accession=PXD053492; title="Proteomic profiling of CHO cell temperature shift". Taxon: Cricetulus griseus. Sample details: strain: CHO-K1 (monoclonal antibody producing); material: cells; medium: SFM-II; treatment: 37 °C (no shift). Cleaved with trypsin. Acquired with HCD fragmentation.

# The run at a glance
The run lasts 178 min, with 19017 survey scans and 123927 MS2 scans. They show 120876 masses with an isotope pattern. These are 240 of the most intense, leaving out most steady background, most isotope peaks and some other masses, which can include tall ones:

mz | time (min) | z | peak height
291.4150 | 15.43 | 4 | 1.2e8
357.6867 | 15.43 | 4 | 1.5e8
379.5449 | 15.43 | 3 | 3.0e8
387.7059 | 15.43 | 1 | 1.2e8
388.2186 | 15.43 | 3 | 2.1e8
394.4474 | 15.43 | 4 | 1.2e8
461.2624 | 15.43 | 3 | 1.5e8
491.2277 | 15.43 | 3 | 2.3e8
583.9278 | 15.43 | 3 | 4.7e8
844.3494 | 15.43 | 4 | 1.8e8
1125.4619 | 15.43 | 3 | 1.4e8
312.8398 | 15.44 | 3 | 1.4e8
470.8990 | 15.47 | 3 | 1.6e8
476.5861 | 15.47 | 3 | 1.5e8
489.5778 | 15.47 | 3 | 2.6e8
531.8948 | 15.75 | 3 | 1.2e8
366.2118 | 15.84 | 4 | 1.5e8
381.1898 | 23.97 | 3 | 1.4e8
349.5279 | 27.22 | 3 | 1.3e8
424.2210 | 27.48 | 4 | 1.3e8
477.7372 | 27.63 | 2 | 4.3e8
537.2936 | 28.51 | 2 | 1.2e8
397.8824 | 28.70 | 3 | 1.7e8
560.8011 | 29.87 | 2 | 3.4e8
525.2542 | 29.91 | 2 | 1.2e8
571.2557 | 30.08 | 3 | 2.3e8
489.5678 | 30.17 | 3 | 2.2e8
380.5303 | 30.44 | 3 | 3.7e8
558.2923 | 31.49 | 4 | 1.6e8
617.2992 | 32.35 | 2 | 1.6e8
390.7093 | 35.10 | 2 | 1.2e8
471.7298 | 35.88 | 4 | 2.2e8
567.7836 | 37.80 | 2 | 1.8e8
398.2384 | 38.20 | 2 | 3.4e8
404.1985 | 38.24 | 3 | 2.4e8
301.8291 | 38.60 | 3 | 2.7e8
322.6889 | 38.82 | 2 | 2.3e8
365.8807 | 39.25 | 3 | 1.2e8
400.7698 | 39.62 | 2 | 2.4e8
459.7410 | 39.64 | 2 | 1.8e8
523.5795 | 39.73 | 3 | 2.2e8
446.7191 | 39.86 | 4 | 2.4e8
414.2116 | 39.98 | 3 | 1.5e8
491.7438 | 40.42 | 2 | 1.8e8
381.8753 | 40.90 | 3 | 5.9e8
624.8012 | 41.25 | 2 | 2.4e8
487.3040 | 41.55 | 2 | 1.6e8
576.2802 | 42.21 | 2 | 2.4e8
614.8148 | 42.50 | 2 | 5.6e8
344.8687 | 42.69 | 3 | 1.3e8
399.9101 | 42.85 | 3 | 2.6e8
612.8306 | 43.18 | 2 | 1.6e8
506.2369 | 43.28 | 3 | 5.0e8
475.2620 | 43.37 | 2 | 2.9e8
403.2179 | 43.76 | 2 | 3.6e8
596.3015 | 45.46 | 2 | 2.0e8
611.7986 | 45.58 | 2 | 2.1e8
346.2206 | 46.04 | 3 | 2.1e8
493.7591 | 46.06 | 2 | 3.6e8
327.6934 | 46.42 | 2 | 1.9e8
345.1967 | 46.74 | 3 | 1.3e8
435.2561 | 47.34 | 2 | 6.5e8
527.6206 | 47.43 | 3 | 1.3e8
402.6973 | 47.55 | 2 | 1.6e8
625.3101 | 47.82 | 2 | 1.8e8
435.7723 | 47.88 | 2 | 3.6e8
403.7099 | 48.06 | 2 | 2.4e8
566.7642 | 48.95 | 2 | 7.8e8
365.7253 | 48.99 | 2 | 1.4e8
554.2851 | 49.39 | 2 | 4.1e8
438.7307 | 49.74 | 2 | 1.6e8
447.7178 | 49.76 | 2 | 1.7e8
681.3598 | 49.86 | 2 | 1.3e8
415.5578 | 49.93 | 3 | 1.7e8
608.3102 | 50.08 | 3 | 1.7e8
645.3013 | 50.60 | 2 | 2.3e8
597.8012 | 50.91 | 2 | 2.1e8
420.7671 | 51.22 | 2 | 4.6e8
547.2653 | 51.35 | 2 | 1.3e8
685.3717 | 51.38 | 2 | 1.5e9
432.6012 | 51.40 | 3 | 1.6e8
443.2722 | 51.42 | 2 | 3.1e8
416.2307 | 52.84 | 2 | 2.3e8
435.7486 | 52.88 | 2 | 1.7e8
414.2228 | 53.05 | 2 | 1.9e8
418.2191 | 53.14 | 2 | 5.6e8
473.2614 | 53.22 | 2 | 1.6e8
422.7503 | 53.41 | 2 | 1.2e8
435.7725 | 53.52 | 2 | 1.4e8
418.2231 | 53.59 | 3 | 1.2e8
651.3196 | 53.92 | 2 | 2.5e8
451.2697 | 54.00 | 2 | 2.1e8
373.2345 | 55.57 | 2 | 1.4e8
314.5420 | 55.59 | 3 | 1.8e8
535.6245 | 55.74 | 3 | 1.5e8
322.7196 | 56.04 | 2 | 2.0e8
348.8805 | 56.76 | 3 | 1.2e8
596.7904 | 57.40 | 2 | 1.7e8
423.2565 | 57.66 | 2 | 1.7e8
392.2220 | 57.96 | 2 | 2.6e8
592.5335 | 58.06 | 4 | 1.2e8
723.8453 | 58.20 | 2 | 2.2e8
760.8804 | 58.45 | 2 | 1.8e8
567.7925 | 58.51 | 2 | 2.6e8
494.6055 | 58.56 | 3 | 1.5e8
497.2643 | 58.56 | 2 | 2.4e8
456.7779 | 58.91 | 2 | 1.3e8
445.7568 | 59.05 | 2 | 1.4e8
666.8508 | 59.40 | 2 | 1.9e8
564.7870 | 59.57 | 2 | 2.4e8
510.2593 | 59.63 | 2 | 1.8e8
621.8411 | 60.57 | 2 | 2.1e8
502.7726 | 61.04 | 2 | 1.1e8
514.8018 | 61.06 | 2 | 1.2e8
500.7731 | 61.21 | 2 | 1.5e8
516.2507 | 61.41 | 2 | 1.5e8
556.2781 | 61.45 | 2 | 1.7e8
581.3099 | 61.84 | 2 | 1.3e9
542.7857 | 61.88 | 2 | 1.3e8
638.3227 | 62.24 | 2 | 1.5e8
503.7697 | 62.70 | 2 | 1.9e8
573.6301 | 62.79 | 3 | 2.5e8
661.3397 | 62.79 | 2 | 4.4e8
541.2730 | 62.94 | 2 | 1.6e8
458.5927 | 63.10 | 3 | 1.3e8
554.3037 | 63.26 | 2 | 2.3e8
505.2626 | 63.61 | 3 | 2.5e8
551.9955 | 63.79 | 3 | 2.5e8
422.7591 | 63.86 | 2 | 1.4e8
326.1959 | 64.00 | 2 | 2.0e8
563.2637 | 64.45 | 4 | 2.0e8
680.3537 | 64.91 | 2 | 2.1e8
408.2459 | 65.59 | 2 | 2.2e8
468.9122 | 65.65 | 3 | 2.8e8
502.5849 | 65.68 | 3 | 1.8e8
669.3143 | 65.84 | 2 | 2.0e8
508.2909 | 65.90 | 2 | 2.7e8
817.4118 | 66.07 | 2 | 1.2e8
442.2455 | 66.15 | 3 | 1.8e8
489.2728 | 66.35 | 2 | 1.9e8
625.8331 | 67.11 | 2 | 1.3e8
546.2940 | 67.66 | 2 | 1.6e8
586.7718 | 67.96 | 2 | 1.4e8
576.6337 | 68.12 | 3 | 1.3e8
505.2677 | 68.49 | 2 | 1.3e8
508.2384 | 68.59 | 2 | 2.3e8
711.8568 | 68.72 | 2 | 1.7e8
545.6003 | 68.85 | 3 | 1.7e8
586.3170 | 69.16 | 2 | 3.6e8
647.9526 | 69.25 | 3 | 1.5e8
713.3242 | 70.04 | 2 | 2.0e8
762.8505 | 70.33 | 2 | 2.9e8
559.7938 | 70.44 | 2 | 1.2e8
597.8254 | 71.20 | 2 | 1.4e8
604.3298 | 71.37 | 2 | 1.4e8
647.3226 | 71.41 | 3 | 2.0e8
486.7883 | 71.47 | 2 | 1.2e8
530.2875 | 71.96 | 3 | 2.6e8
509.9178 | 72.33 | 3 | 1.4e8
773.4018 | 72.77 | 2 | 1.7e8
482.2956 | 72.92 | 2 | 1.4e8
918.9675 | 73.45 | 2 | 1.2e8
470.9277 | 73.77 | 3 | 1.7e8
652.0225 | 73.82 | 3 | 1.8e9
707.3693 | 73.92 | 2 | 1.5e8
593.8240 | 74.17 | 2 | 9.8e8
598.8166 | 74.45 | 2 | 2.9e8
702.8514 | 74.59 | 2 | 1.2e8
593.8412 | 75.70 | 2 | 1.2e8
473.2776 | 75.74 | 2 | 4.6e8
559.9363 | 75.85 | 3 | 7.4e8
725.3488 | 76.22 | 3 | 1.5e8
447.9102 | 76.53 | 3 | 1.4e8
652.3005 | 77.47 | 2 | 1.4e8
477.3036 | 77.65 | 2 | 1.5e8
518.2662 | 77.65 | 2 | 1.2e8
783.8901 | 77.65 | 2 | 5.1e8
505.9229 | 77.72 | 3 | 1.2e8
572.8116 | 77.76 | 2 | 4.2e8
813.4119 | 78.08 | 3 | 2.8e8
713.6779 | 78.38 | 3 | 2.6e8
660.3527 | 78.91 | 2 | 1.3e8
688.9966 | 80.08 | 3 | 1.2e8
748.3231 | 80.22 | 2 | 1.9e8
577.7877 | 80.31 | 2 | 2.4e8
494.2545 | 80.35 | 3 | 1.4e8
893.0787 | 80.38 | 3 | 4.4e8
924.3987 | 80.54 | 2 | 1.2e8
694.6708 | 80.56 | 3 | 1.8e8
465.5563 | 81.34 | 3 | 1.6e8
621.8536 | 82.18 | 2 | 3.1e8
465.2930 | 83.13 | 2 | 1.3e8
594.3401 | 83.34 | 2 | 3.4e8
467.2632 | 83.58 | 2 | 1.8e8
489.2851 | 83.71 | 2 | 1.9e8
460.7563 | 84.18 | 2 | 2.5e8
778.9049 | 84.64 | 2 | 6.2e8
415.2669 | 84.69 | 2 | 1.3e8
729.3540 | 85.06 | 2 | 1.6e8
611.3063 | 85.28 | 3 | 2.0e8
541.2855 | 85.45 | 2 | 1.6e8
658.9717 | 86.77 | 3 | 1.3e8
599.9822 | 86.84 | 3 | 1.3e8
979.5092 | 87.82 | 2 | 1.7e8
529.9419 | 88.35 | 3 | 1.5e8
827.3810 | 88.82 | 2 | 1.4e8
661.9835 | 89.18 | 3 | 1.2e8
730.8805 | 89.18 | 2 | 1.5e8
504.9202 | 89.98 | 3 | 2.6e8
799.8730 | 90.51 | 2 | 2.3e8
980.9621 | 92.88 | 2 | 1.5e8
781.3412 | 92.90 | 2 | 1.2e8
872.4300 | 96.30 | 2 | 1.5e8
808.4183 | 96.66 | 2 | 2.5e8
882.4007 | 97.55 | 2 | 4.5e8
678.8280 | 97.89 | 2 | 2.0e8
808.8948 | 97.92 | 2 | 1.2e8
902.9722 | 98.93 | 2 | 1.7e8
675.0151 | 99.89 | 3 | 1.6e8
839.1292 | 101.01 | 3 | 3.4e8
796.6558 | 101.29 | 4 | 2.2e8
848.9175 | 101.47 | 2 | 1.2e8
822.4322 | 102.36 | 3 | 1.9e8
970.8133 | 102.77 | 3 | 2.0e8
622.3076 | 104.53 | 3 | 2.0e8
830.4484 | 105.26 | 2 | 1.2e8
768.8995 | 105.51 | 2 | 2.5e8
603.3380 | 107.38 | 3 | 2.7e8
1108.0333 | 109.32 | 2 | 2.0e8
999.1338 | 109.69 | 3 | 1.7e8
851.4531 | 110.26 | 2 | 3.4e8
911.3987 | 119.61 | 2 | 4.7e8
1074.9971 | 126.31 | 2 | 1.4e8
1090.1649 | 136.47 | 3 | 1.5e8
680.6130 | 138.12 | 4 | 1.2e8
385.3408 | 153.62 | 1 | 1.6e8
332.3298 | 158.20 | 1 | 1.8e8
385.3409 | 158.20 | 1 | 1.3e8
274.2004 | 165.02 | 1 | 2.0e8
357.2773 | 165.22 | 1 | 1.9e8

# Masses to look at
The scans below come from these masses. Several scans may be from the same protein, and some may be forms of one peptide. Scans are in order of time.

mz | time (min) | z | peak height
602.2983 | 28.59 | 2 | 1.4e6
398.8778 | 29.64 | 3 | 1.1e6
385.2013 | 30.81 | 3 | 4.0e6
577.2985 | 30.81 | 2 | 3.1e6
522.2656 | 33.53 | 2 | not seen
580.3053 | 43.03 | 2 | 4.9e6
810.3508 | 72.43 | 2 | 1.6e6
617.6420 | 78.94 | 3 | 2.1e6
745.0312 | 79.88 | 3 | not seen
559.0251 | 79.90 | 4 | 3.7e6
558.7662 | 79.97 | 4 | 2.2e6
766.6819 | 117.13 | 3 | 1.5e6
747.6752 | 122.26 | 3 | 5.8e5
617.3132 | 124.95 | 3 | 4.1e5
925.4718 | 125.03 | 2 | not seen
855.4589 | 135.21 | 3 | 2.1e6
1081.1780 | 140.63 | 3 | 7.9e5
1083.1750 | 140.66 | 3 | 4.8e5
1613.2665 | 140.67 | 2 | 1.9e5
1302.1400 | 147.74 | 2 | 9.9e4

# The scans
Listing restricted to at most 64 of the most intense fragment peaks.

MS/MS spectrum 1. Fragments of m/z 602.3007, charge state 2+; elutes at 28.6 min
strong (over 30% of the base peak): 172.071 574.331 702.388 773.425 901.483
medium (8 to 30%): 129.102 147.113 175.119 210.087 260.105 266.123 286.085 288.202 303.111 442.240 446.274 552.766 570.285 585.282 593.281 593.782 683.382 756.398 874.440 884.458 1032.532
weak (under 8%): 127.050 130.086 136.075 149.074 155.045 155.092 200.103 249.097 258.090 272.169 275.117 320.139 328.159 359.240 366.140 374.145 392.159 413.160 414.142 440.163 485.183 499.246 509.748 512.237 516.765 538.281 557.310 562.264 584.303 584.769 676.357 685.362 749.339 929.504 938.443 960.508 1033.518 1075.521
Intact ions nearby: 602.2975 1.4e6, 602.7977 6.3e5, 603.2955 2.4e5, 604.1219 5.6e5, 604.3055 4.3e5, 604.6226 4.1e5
Peak assignments: 155.045 [b2-NH3], 172.071 [b2], 175.119 [y1], 200.103 [int. QA], 260.105 [int. MQ], 275.117 [a3], 286.085 [b3-NH3], 288.202 [y2], 303.111 [b3], 328.159 [int. QAQ], 359.240 [y3], 413.160 [b4-H2O], 414.142 [b4-NH3], 442.240 [y8-H2O 2+], 446.274 [y4], 485.183 [b5-NH3], 516.765 [y9 2+], 574.331 [y5], 593.782 [prec-NH3 2+], 685.362 [y6-NH3], 702.388 [y6], 756.398 [y7-NH3], 773.425 [y7], 884.458 [y8-NH3], 901.483 [y8], 1032.532 [y9]
Assignment: GNMQAQQSAIR
Estimated probability: 0.90
Source protein: Peter pan homolog (LOC100772531, A0A8C2M7D9)

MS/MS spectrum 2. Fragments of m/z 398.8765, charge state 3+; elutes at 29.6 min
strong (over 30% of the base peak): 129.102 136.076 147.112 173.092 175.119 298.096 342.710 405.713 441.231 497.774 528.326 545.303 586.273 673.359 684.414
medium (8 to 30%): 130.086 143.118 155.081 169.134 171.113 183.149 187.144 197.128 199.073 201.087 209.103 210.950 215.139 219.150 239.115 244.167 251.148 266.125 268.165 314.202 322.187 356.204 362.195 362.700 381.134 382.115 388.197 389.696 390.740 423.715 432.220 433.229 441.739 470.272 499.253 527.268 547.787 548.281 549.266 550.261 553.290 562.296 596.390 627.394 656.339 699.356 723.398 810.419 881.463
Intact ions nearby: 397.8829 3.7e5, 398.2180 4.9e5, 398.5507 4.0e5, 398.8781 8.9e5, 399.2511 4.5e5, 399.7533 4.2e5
Peak assignments: 173.092 [a2], 175.119 [y1], 201.087 [b2], 322.187 [int. IAH], 405.713 [y6 2+], 432.220 [y3], 441.231 [y7 2+], 497.774 [y8 2+], 499.253 [int. QLQE], 545.303 [y4], 553.290 [y9-H2O 2+], 562.296 [y9 2+], 656.339 [y5-NH3], 673.359 [y5], 810.419 [y6], 881.463 [y7]
Assignment: AEIAHQLQER
Estimated probability: 0.99
Source protein: Mitochondrial inner membrane protein OXA1L (Oxa1l, G3HRC8)

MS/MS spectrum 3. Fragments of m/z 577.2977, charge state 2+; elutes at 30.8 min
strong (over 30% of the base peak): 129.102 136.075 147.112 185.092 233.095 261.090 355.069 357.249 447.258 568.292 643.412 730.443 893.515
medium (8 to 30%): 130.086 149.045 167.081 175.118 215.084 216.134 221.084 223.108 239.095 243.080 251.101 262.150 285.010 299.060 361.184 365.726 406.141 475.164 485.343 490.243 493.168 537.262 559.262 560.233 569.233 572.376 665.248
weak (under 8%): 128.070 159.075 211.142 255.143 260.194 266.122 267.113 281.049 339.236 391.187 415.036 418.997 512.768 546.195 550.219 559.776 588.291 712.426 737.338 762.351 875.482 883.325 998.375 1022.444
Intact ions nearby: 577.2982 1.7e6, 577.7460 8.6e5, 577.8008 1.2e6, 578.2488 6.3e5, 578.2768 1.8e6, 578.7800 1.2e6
Peak assignments: 129.102 [y1-H2O], 130.086 [y1-NH3], 136.075 [imm Y], 147.112 [y1], 159.075 [int. SA], 211.142 [int. PL], 216.134 [int. SK], 223.108 [int. YS-CO], 233.095 [a2], 243.080 [b2-H2O], 251.101 [int. YS], 260.194 [y2], 261.090 [b2], 339.236 [y3-H2O], 357.249 [y3], 365.726 [y7 2+], 406.141 [b3-H2O], 447.258 [y8 2+], 485.343 [y4], 568.292 [prec-H2O 2+], 572.376 [y5], 643.412 [y6], 730.443 [y7], 893.515 [y8]
Assignment: EMYSASKPLK
Estimated probability: 0.99
Source protein: Adenosylhomocysteinase (Ahcy, G3HAN8)

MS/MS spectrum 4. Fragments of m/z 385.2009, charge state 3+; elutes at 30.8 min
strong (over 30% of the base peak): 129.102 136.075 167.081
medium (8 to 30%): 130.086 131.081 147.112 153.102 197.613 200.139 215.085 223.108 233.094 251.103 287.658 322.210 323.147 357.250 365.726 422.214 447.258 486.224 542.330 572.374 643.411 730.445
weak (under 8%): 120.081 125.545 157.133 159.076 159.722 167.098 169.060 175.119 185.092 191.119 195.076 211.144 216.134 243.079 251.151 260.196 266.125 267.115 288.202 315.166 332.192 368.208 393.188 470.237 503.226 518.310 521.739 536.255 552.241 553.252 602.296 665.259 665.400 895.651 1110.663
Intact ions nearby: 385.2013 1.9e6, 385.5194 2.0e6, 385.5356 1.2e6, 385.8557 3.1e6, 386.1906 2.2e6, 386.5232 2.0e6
Same neutral mass as scan 3, at another charge and at about the same time. Shared peaks include scan 3's y1, y2, y3, y5, y6, y7, y7 2+ and y8 2+.
Peak assignments: 129.102 [y1-H2O], 130.086 [y1-NH3], 131.081 [int. SA-CO], 136.075 [imm Y], 147.112 [y1], 159.076 [int. SA], 211.144 [int. PL], 216.134 [int. SK], 223.108 [int. YS-CO], 233.094 [a2], 243.079 [b2-H2O], 251.103 [int. YS], 260.196 [y2], 322.210 [y6 2+], 357.250 [y3], 365.726 [y7 2+], 447.258 [y8 2+], 572.374 [y5], 643.411 [y6], 730.445 [y7]
Assignment: EMYSASKPLK
Estimated probability: 0.99
Source protein: Adenosylhomocysteinase (Ahcy, G3HAN8)

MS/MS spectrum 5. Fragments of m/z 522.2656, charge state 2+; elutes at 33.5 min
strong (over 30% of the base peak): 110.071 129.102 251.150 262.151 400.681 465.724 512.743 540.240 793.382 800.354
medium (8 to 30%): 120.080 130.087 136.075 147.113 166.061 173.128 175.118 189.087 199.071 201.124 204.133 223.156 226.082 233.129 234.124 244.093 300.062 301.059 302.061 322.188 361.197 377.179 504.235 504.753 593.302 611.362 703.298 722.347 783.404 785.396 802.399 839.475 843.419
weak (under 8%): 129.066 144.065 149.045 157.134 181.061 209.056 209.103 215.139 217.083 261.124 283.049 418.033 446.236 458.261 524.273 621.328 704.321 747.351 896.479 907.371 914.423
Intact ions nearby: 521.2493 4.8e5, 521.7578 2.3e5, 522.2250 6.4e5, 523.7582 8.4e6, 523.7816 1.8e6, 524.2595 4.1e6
Peak assignments: 110.071 [imm H], 120.080 [imm F], 175.118 [y1], 223.156 [a2], 251.150 [b2], 322.188 [b3], 446.236 [y4], 465.724 [y8 2+], 593.302 [y5], 722.347 [y6], 793.382 [y7]
Assignment: LHAEFAAER
Estimated probability: 0.99
Source protein: dCTP pyrophosphatase 1 (A0A8C2LFA8)

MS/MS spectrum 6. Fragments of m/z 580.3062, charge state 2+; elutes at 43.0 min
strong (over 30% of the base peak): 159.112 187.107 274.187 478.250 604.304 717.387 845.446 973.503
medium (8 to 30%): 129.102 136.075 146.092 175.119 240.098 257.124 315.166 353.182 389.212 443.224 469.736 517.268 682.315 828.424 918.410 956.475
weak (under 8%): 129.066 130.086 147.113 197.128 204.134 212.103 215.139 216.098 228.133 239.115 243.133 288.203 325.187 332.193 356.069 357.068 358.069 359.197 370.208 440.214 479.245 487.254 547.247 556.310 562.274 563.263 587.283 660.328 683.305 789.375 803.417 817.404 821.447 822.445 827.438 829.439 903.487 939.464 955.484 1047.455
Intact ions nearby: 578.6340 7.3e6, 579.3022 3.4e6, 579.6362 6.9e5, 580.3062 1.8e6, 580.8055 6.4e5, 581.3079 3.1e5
Peak assignments: 159.112 [a2], 175.119 [y1], 187.107 [b2], 216.098 [int. SQ], 228.133 [int. VQ], 257.124 [int. QQ], 274.187 [y2], 315.166 [b3], 359.197 [y6 2+], 370.208 [int. QQL], 389.212 [y3], 443.224 [b4], 478.250 [y8-H2O 2+], 487.254 [y8 2+], 517.268 [y4], 556.310 [b5], 587.283 [y5-NH3], 604.304 [y5], 717.387 [y6], 827.438 [y7-H2O], 828.424 [y7-NH3], 845.446 [y7], 956.475 [y8-NH3], 973.503 [y8]
Assignment: SVQQLSQDVR
Estimated probability: 0.99
Source protein: Peter pan homolog (LOC100772531, A0A8C2M7D9)

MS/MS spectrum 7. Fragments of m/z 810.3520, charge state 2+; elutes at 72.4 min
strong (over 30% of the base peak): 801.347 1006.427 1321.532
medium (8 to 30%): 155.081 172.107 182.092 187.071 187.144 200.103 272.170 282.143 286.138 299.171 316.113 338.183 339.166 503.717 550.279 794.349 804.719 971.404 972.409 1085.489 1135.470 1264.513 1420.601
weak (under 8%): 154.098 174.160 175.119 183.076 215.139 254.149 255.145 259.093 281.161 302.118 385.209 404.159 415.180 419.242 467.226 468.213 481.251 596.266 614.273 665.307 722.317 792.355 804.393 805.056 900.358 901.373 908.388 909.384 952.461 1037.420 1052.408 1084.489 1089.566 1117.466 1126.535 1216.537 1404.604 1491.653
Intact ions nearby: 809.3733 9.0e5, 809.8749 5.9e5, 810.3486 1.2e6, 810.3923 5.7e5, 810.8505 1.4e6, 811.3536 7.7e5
Peak assignments: 172.107 [a2], 175.119 [y1], 182.092 [b2-H2O], 183.076 [b2-NH3], 187.071 [int. GE], 200.103 [b2], 255.145 [y2-NH3], 259.093 [int. EE], 272.170 [y2], 281.161 [b3-H2O], 282.143 [b3-NH3], 286.138 [int. VGE], 299.171 [b3], 316.113 [int. GEE], 338.183 [b4-H2O], 339.166 [b4-NH3], 415.180 [int. VGEE], 419.242 [y3], 467.226 [b5-H2O], 468.213 [b5-NH3], 503.717 [y8 2+], 550.279 [y4], 596.266 [b6-H2O], 614.273 [b6], 665.307 [y5], 794.349 [y6], 801.347 [prec-H2O 2+], 1006.427 [y8], 1052.408 [b10-H2O], 1117.466 [y9-H2O], 1135.470 [y9], 1264.513 [y10], 1321.532 [y11], 1420.601 [y12]
Assignment: QAVGEEPDEDMFPR
Estimated probability: 0.99
Source protein: Peter pan homolog (LOC100772531, A0A8C2M7D9)

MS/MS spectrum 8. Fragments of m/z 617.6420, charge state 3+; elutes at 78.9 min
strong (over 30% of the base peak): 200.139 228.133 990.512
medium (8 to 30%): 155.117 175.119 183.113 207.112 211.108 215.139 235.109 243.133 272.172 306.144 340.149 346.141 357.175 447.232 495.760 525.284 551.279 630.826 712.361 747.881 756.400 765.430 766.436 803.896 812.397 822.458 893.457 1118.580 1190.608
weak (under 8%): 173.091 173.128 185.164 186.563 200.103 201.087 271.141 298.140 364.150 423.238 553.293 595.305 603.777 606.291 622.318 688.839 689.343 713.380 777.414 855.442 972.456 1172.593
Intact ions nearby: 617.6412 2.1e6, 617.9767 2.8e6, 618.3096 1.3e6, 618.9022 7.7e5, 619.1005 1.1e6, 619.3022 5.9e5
Peak assignments: 173.091 [int. EA-CO], 175.119 [y1], 200.103 [int. AQ], 200.139 [a2], 201.087 [int. EA], 207.112 [int. AY-CO], 211.108 [b2-NH3], 215.139 [int. LE-CO], 228.133 [b2], 235.109 [int. AY], 243.133 [int. LE], 271.141 [int. AAQ], 306.144 [int. AYA], 340.149 [b3-NH3], 346.141 [int. EAY-H2O], 357.175 [b3], 364.150 [int. EAY], 423.238 [y3], 447.232 [y7 2+], 495.760 [y8 2+], 551.279 [y9-NH3 2+], 595.305 [y10 2+], 622.318 [y11-NH3 2+], 630.826 [y11 2+], 712.361 [y12 2+], 747.881 [y13 2+], 756.400 [y6], 803.896 [y14-NH3 2+], 812.397 [y14 2+], 893.457 [y7], 990.512 [y8], 1118.580 [y9], 1172.593 [y10-NH3]
Assignment: NLEAYAAQPHSFVFTR
Estimated probability: 0.99
Source protein: Peter pan homolog (LOC100772531, A0A8C2M7D9)

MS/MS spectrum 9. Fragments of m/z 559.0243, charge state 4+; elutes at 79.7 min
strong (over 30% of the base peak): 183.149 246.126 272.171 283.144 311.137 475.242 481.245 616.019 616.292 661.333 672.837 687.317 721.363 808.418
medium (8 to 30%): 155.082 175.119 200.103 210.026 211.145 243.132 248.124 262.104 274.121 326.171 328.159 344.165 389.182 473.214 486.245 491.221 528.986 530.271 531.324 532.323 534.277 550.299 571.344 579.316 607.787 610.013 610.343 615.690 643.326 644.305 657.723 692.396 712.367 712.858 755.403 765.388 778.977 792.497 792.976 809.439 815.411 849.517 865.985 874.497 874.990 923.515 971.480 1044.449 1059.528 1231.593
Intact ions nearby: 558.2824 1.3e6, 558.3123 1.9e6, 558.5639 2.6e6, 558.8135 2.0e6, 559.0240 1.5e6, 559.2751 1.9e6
Peak assignments: 155.082 [int. GP], 175.119 [y1], 183.149 [int. PI-CO], 200.103 [b2], 211.145 [int. PI], 311.137 [b3-NH3], 326.171 [int. PID], 328.159 [b3], 344.165 [y5 2+], 473.214 [b4-H2O], 475.242 [y3], 481.245 [y12 3+], 491.221 [b4], 530.271 [y8 2+], 607.787 [y10-NH3 2+], 616.292 [y10 2+], 643.326 [b6-H2O], 644.305 [b6-NH3], 661.333 [b6], 672.837 [y11 2+], 687.317 [y5], 712.367 [y12-H2O 2+], 712.858 [y12-NH3 2+], 721.363 [y12 2+], 765.388 [b14-NH3 2+], 815.411 [y6], 1059.528 [y8], 1231.593 [y10]
Assignment: QAQYLGMPIDGPFKPDHYR
Estimated probability: 0.99
Source protein: Adenosylhomocysteinase (Ahcy, G3HAN8)

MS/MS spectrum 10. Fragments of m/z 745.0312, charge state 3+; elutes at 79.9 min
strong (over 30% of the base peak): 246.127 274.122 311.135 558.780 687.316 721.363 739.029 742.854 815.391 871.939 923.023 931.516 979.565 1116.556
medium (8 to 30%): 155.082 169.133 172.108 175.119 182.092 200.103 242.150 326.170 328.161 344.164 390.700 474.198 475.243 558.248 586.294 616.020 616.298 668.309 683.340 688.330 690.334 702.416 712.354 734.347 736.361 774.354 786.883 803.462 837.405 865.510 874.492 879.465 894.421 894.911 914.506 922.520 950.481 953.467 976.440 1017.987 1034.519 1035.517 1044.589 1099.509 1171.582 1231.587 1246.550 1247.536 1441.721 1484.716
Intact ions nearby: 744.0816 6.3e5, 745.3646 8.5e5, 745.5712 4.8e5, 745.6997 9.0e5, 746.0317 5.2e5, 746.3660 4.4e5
Same neutral mass as scan 9, at another charge and at about the same time. The peaks in common include that scan's b3, y1, y3, y5, y5 2+, y10, y10 2+ and y12 2+.
Peak assignments: 155.082 [int. GP], 172.108 [a2], 175.119 [y1], 182.092 [b2-H2O], 200.103 [b2], 311.135 [b3-NH3], 326.170 [int. PID], 328.161 [b3], 344.164 [y5 2+], 474.198 [b4-NH3], 475.243 [y3], 558.780 [y9 2+], 586.294 [b5-H2O], 616.298 [y10 2+], 687.316 [y5], 712.354 [y12-H2O 2+], 721.363 [y12 2+], 739.029 [prec-H2O 3+], 774.354 [b7-H2O], 786.883 [y13 2+], 815.391 [y14 2+], 871.939 [y15 2+], 953.467 [y16 2+], 1099.509 [b10-H2O], 1116.556 [y9], 1231.587 [y10], 1441.721 [y12]
Assignment: QAQYLGMPIDGPFKPDHYR
Estimated probability: 0.99
Source protein: Adenosylhomocysteinase (Ahcy, G3HAN8)
Likely co-fragmented peptide: SDQNLQTALELTR [z=2] - 558.248 [b5], 702.416 [y6], 803.462 [y7], 931.516 [y8]

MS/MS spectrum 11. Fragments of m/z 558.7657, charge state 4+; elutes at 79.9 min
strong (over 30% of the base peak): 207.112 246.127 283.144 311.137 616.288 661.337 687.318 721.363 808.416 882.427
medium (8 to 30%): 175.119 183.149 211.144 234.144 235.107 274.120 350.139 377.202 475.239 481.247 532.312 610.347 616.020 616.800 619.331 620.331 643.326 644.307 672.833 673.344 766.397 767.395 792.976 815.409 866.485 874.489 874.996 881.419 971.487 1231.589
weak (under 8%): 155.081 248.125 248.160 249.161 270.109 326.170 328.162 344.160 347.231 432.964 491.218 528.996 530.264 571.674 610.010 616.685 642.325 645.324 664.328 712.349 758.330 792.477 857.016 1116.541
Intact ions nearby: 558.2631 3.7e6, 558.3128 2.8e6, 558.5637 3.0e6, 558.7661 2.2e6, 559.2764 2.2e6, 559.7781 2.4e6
Compared with scan 9, the neutral mass is about 1.03 Da lighter. The peaks in common include scan 9's y5 2+, y6, y8 2+, y10, y10 2+, y11 2+, y12 2+ and y12 3+.
Peak assignments: 155.081 [a2], 175.119 [y1], 270.109 [int. DGP], 283.144 [a3], 311.137 [b3], 326.170 [int. PID], 344.160 [y5 2+], 475.239 [y3], 481.247 [y12 3+], 530.264 [y8 2+], 616.288 [y10 2+], 644.307 [b6], 664.328 [y11-NH3 2+], 672.833 [y11 2+], 687.318 [y5], 712.349 [y12-H2O 2+], 721.363 [y12 2+], 815.409 [y6], 1116.541 [y9], 1231.589 [y10]
Assignment: [Gln->pyro-Glu]-QAQYLGM[Oxidation]PIDGPFKPDHYR
Estimated probability: 0.99
Source protein: Adenosylhomocysteinase (Ahcy, G3HAN8)
Likely co-fragmented peptide: SFDFEIETK [z=2] - 235.107 [b2], 248.160 [y2], 377.202 [y3], 619.331 [y5], 766.397 [y6], 881.419 [y7]

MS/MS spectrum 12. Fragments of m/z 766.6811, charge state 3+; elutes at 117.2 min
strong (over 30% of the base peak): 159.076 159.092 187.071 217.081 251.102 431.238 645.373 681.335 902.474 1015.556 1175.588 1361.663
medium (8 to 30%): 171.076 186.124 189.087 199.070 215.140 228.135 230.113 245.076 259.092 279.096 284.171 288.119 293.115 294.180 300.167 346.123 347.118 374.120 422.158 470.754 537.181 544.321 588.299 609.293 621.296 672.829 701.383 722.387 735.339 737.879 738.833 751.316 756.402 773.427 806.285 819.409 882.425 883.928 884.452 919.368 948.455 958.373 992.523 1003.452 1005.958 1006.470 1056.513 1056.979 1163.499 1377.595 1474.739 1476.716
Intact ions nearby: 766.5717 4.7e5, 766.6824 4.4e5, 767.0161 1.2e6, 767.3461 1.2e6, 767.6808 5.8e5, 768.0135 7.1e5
Peak assignments: 159.076 [a2], 159.092 [imm W], 187.071 [b2], 189.087 [int. TD-CO], 199.070 [int. TD-H2O], 215.140 [int. TL], 217.081 [int. TD], 230.113 [int. QT], 245.076 [int. DE], 259.092 [int. EE], 288.119 [b3], 293.115 [int. EY], 294.180 [y2], 300.167 [int. LW], 346.123 [int. ETD], 347.118 [int. WC[Carbamidomethyl]], 374.120 [int. DEE], 422.158 [int. EEY], 431.238 [y3], 537.181 [int. DEEY], 544.321 [y4], 588.299 [y9 2+], 645.373 [y5], 672.829 [y10-NH3 2+], 681.335 [y10 2+], 737.879 [y11 2+], 756.402 [y6-NH3], 773.427 [y6], 806.285 [b7-H2O], 819.409 [y12 2+], 883.928 [y13 2+], 884.452 [y7-H2O], 902.474 [y7], 919.368 [b8-H2O], 948.455 [y14 2+], 1005.958 [y15 2+], 1015.556 [y8], 1175.588 [y9], 1361.663 [y10], 1474.739 [y11]
Assignment: GETDEEYLWC[Carbamidomethyl]IEQTLHFK
Estimated probability: 0.99
Source protein: Adenosylhomocysteinase (Ahcy, G3HAN8)

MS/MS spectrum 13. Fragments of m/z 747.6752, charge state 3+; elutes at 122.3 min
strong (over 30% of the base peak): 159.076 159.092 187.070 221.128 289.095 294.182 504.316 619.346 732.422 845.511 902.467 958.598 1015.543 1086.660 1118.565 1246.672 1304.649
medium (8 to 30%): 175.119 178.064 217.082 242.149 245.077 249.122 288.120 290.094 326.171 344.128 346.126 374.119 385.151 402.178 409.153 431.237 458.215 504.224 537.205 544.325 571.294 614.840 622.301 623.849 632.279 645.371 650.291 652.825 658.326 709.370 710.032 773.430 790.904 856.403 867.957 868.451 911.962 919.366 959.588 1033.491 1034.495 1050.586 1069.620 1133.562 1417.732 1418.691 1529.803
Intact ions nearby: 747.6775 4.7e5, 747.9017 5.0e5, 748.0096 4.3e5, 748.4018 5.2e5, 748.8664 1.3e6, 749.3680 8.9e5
Relative to scan 12, this peptide measures about 57.02 Da lighter. The peaks in common include that scan's b3, y2, y3, y4, y5, y6, y7 and y8. Moved by the same mass, divided by the ion's charge: that scan's y9 to 1118.565, y10 to 1304.649, y10 2+ to 652.825, y11 to 1417.732, y11 2+ to 709.370.
Peak assignments: 159.076 [a2], 159.092 [imm W], 187.070 [b2], 288.120 [b3], 294.182 [y2], 346.126 [int. ETD], 374.119 [int. DEE], 431.237 [y3], 544.325 [y4], 645.371 [y5], 652.825 [y10 2+], 709.370 [y11 2+], 773.430 [y6], 790.904 [y12 2+], 902.467 [y7], 919.366 [b8-H2O], 1015.543 [y8], 1118.565 [y9], 1304.649 [y10], 1417.732 [y11]
Assignment: GETDEEYLWCIEQTLHFK
Estimated probability: 0.99
Source protein: Adenosylhomocysteinase (Ahcy, G3HAN8)

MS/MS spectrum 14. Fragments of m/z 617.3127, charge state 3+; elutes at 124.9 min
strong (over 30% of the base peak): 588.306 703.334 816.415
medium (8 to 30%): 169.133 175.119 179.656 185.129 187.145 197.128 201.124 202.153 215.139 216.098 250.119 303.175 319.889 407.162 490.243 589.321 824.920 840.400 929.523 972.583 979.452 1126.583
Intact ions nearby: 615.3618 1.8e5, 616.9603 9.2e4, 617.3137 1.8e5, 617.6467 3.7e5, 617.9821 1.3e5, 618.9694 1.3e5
Peak assignments: 175.119 [y1], 187.145 [int. TL-CO], 197.128 [int. TL-H2O], 201.124 [int. SL], 215.139 [int. TL], 216.098 [int. NT], 250.119 [a2], 303.175 [y2], 407.162 [b3], 588.306 [y5], 703.334 [y6], 816.415 [y7], 929.523 [y8], 1126.583 [y10-H2O]
Assignment: NYESLVNTLLDGVEQR
Estimated probability: 0.90
Source protein: Proteasome activator complex subunit 4 (Psme4, A0A9J7F085)

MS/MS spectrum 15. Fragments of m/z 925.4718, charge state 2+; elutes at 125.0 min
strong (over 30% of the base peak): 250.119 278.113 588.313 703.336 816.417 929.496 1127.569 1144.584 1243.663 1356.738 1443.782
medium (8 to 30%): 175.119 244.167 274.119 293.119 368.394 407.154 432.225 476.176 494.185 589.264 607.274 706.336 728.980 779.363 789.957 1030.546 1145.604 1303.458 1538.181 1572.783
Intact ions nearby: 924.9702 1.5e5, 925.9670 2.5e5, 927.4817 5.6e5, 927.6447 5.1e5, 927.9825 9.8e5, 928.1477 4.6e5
The same neutral mass as scan 14, at another charge and at about the same time. Shared peaks include scan 14's b3, y1, y5, y6 and y7.
Peak assignments: 175.119 [y1], 250.119 [a2], 278.113 [b2], 407.154 [b3], 432.225 [y3], 476.176 [b4-H2O], 494.185 [b4], 588.313 [y5], 589.264 [b5-H2O], 607.274 [b5], 703.336 [y6], 706.336 [b6], 816.417 [y7], 929.496 [y8], 1030.546 [y9], 1127.569 [y10-NH3], 1144.584 [y10], 1243.663 [y11], 1356.738 [y12], 1443.782 [y13]
Assignment: NYESLVNTLLDGVEQR
Estimated probability: 0.90
Source protein: Proteasome activator complex subunit 4 (Psme4, A0A9J7F085)

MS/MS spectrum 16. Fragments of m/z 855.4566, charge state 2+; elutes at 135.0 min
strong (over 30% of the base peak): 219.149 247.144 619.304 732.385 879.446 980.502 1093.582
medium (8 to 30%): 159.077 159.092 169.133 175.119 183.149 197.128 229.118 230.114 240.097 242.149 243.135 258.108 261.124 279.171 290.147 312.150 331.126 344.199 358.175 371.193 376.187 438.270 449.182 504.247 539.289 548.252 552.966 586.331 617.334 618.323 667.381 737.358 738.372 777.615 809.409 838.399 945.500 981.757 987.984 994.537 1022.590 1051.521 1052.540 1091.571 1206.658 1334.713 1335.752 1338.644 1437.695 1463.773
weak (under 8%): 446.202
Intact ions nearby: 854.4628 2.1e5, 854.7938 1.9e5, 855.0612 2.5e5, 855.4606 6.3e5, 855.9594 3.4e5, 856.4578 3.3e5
Peak assignments: 175.119 [y1], 219.149 [a2], 229.118 [int. VE], 230.114 [int. EQ-CO], 240.097 [int. EQ-H2O], 242.149 [int. QL], 243.135 [int. LE], 247.144 [b2], 258.108 [int. EQ], 290.147 [y2], 358.175 [b3-H2O], 371.193 [int. EQL], 376.187 [b3], 504.247 [b4], 617.334 [b5], 619.304 [y5], 732.385 [y6], 879.446 [y7], 980.502 [y8], 1093.582 [y9], 1206.658 [y10], 1334.713 [y11], 1463.773 [y12]
Assignment: FVEQLITFLSLEDR
Estimated probability: 0.99
Source protein: Proteasome activator complex subunit 4 (Psme4, A0A9J7F085)

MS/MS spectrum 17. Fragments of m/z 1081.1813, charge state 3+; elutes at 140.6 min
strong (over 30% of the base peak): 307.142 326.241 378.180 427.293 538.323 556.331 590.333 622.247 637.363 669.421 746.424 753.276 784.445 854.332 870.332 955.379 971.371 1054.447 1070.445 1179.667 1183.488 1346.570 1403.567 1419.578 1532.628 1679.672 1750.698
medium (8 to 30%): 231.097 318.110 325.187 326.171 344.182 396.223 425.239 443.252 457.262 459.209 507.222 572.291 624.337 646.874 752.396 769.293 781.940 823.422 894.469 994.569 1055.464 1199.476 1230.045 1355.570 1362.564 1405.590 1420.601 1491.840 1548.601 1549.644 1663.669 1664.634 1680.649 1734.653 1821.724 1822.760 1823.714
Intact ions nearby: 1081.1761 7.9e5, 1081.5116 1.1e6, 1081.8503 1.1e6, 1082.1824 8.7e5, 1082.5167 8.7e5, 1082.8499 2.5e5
Peak assignments: 231.097 [int. TE], 307.142 [y2], 325.187 [int. PIN], 326.171 [int. IDP], 326.241 [b3], 344.182 [int. ITE], 378.180 [y3], 396.223 [int. PINA], 427.293 [b4], 457.262 [int. IITE], 459.209 [int. TEID], 507.222 [y4], 538.323 [b5-H2O], 556.331 [b5], 622.247 [y5], 637.363 [int. PINALQ], 669.421 [b6], 753.276 [y6], 784.445 [b7], 854.332 [y7], 955.379 [y8], 994.569 [b9], 1054.447 [y9], 1179.667 [b11], 1183.488 [y10], 1346.570 [y11], 1403.567 [y12], 1491.840 [b14], 1532.628 [y13], 1679.672 [y14], 1750.698 [y15], 1821.724 [y16]
Assignment: VIITEIDPINALQAAM[Oxidation]EGYEVTTMDEAC[Carbamidomethyl]K
Estimated probability: 0.60
Lower-ranked matches: VIITEIDPINALQAAMEGYEVTTM[Oxidation]DEAC[Carbamidomethyl]K (prob. 0.40)
Source protein: Adenosylhomocysteinase (Ahcy, G3HAN8)

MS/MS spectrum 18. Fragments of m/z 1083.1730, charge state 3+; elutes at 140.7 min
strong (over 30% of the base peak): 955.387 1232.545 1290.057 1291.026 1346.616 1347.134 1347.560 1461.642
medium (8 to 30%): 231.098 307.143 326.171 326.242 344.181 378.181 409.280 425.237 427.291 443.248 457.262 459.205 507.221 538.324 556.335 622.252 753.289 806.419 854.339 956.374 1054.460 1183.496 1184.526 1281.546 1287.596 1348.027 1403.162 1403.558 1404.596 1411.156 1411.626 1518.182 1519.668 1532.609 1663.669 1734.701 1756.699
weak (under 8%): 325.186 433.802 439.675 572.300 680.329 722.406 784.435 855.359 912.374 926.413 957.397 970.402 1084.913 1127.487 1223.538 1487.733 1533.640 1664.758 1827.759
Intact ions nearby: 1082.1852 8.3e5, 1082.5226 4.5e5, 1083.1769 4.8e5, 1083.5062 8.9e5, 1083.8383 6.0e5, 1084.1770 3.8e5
Peak assignments: no assignments
Assignment: unknown

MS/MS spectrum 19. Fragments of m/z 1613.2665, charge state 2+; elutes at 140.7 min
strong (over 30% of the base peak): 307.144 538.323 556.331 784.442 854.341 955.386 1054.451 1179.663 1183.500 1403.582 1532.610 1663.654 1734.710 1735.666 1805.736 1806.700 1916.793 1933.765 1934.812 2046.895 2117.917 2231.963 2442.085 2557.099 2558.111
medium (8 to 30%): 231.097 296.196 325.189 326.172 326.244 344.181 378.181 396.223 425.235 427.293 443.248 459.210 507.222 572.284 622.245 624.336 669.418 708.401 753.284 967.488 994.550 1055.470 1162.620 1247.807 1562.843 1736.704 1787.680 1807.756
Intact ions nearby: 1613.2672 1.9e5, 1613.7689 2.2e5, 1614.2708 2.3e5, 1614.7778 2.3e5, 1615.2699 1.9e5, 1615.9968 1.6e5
Peak assignments: 231.097 [int. TE], 307.144 [y2], 325.189 [int. PIN], 326.172 [int. IDP], 326.244 [b3], 344.181 [int. ITE], 378.181 [y3], 396.223 [int. PINA], 427.293 [b4], 459.210 [int. TEID], 507.222 [y4], 538.323 [b5-H2O], 556.331 [b5], 622.245 [y5], 669.418 [b6], 753.284 [y6], 784.442 [b7], 854.341 [y7], 955.386 [y8], 1054.451 [y9], 1162.620 [b11-NH3], 1179.663 [b11], 1183.500 [y10], 1403.582 [y12], 1532.610 [y13], 1663.654 [y14], 1734.710 [y15], 1805.736 [y16], 1916.793 [y17-NH3], 1933.765 [y17], 2046.895 [y18], 2117.917 [y19], 2231.963 [y20], 2442.085 [y22], 2557.099 [y23], 2558.111 [y23 isotope]
Assignment: VIITEIDPINALQAAMEGYEVTTMDEAC[Carbamidomethyl]K
Estimated probability: 0.99
Source protein: Adenosylhomocysteinase (Ahcy, G3HAN8)

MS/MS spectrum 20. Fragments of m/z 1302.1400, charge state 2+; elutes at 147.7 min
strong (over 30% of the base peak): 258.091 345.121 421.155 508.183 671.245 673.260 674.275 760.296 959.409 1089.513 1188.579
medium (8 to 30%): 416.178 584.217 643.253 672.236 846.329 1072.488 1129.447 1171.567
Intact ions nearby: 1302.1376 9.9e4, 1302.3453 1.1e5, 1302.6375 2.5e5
Peak assignments: 258.091 [int. PC[Carbamidomethyl]], 345.121 [int. SPC[Carbamidomethyl]], 416.178 [y3], 508.183 [int. SPC[Carbamidomethyl]Y], 584.217 [int. PC[Carbamidomethyl]YY], 673.260 [y5], 760.296 [y6], 846.329 [b7-NH3], 959.409 [b8-NH3], 1072.488 [b9-NH3], 1089.513 [b9], 1188.579 [b10]
Assignment: QQFTDDQLLVLTDLLVSPC[Carbamidomethyl]YYA isolated at M+1
Estimated probability: 0.60
Lower-ranked matches: another sequence or form (prob. 0.40)
Source protein: Proteasome activator complex subunit 4 (Psme4, A0A9J7F085), if the peptide is right

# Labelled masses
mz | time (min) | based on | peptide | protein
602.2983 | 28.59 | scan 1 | GNMQAQQSAIR | Peter pan homolog (A0A8C2M7D9)
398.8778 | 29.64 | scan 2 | AEIAHQLQER | Oxa1l
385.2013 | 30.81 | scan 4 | EMYSASKPLK | Ahcy
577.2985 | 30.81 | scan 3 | EMYSASKPLK | Ahcy
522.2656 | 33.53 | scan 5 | LHAEFAAER | dCTP pyrophosphatase 1 (A0A8C2LFA8)
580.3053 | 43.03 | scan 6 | SVQQLSQDVR | Peter pan homolog (A0A8C2M7D9)
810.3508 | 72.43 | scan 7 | QAVGEEPDEDMFPR | Peter pan homolog (A0A8C2M7D9)
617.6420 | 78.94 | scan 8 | NLEAYAAQPHSFVFTR | Peter pan homolog (A0A8C2M7D9)
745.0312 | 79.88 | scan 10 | QAQYLGMPIDGPFKPDHYR | Ahcy
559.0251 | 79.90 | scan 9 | QAQYLGMPIDGPFKPDHYR | Ahcy
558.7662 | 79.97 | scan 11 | [Gln->pyro-Glu]-QAQYLGM[Oxidation]PIDGPFKPDHYR | Ahcy
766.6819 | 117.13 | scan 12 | GETDEEYLWC[Carbamidomethyl]IEQTLHFK | Ahcy
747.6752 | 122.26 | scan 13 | GETDEEYLWCIEQTLHFK | Ahcy
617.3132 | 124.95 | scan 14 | NYESLVNTLLDGVEQR | Psme4
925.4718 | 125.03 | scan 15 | NYESLVNTLLDGVEQR | Psme4
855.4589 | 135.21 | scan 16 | FVEQLITFLSLEDR | Psme4
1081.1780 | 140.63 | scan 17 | VIITEIDPINALQAAM[Oxidation]EGYEVTTMDEAC[Carbamidomethyl]K (site uncertain) | Ahcy
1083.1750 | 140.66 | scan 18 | unknown | -
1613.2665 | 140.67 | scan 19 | VIITEIDPINALQAAMEGYEVTTMDEAC[Carbamidomethyl]K | Ahcy
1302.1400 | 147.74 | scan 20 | QQFTDDQLLVLTDLLVSPC[Carbamidomethyl]YYA isolated at M+1 (uncertain) | Psme4, if the peptide is right

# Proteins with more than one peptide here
- Scans 1, 6, 7 and 8: 4 peptides of Peter pan homolog (LOC100772531, A0A8C2M7D9). These scans cover residues 21-36, 42-51, 261-271 and 392-405 of its 469 residues.
- Scans 3, 4, 9, 10, 11, 12, 13, 17 and 19: 4 peptides of Adenosylhomocysteinase (Ahcy, G3HAN8). These scans cover residues 37-46, 104-121, 239-267 and 413-431 of its 432 residues.
- Scans 14, 15 and 16: 2 peptides of Proteasome activator complex subunit 4 (Psme4, A0A9J7F085). These scans cover residues 1164-1179 and 1340-1353 of its 1865 residues. Scan 20 may belong here too.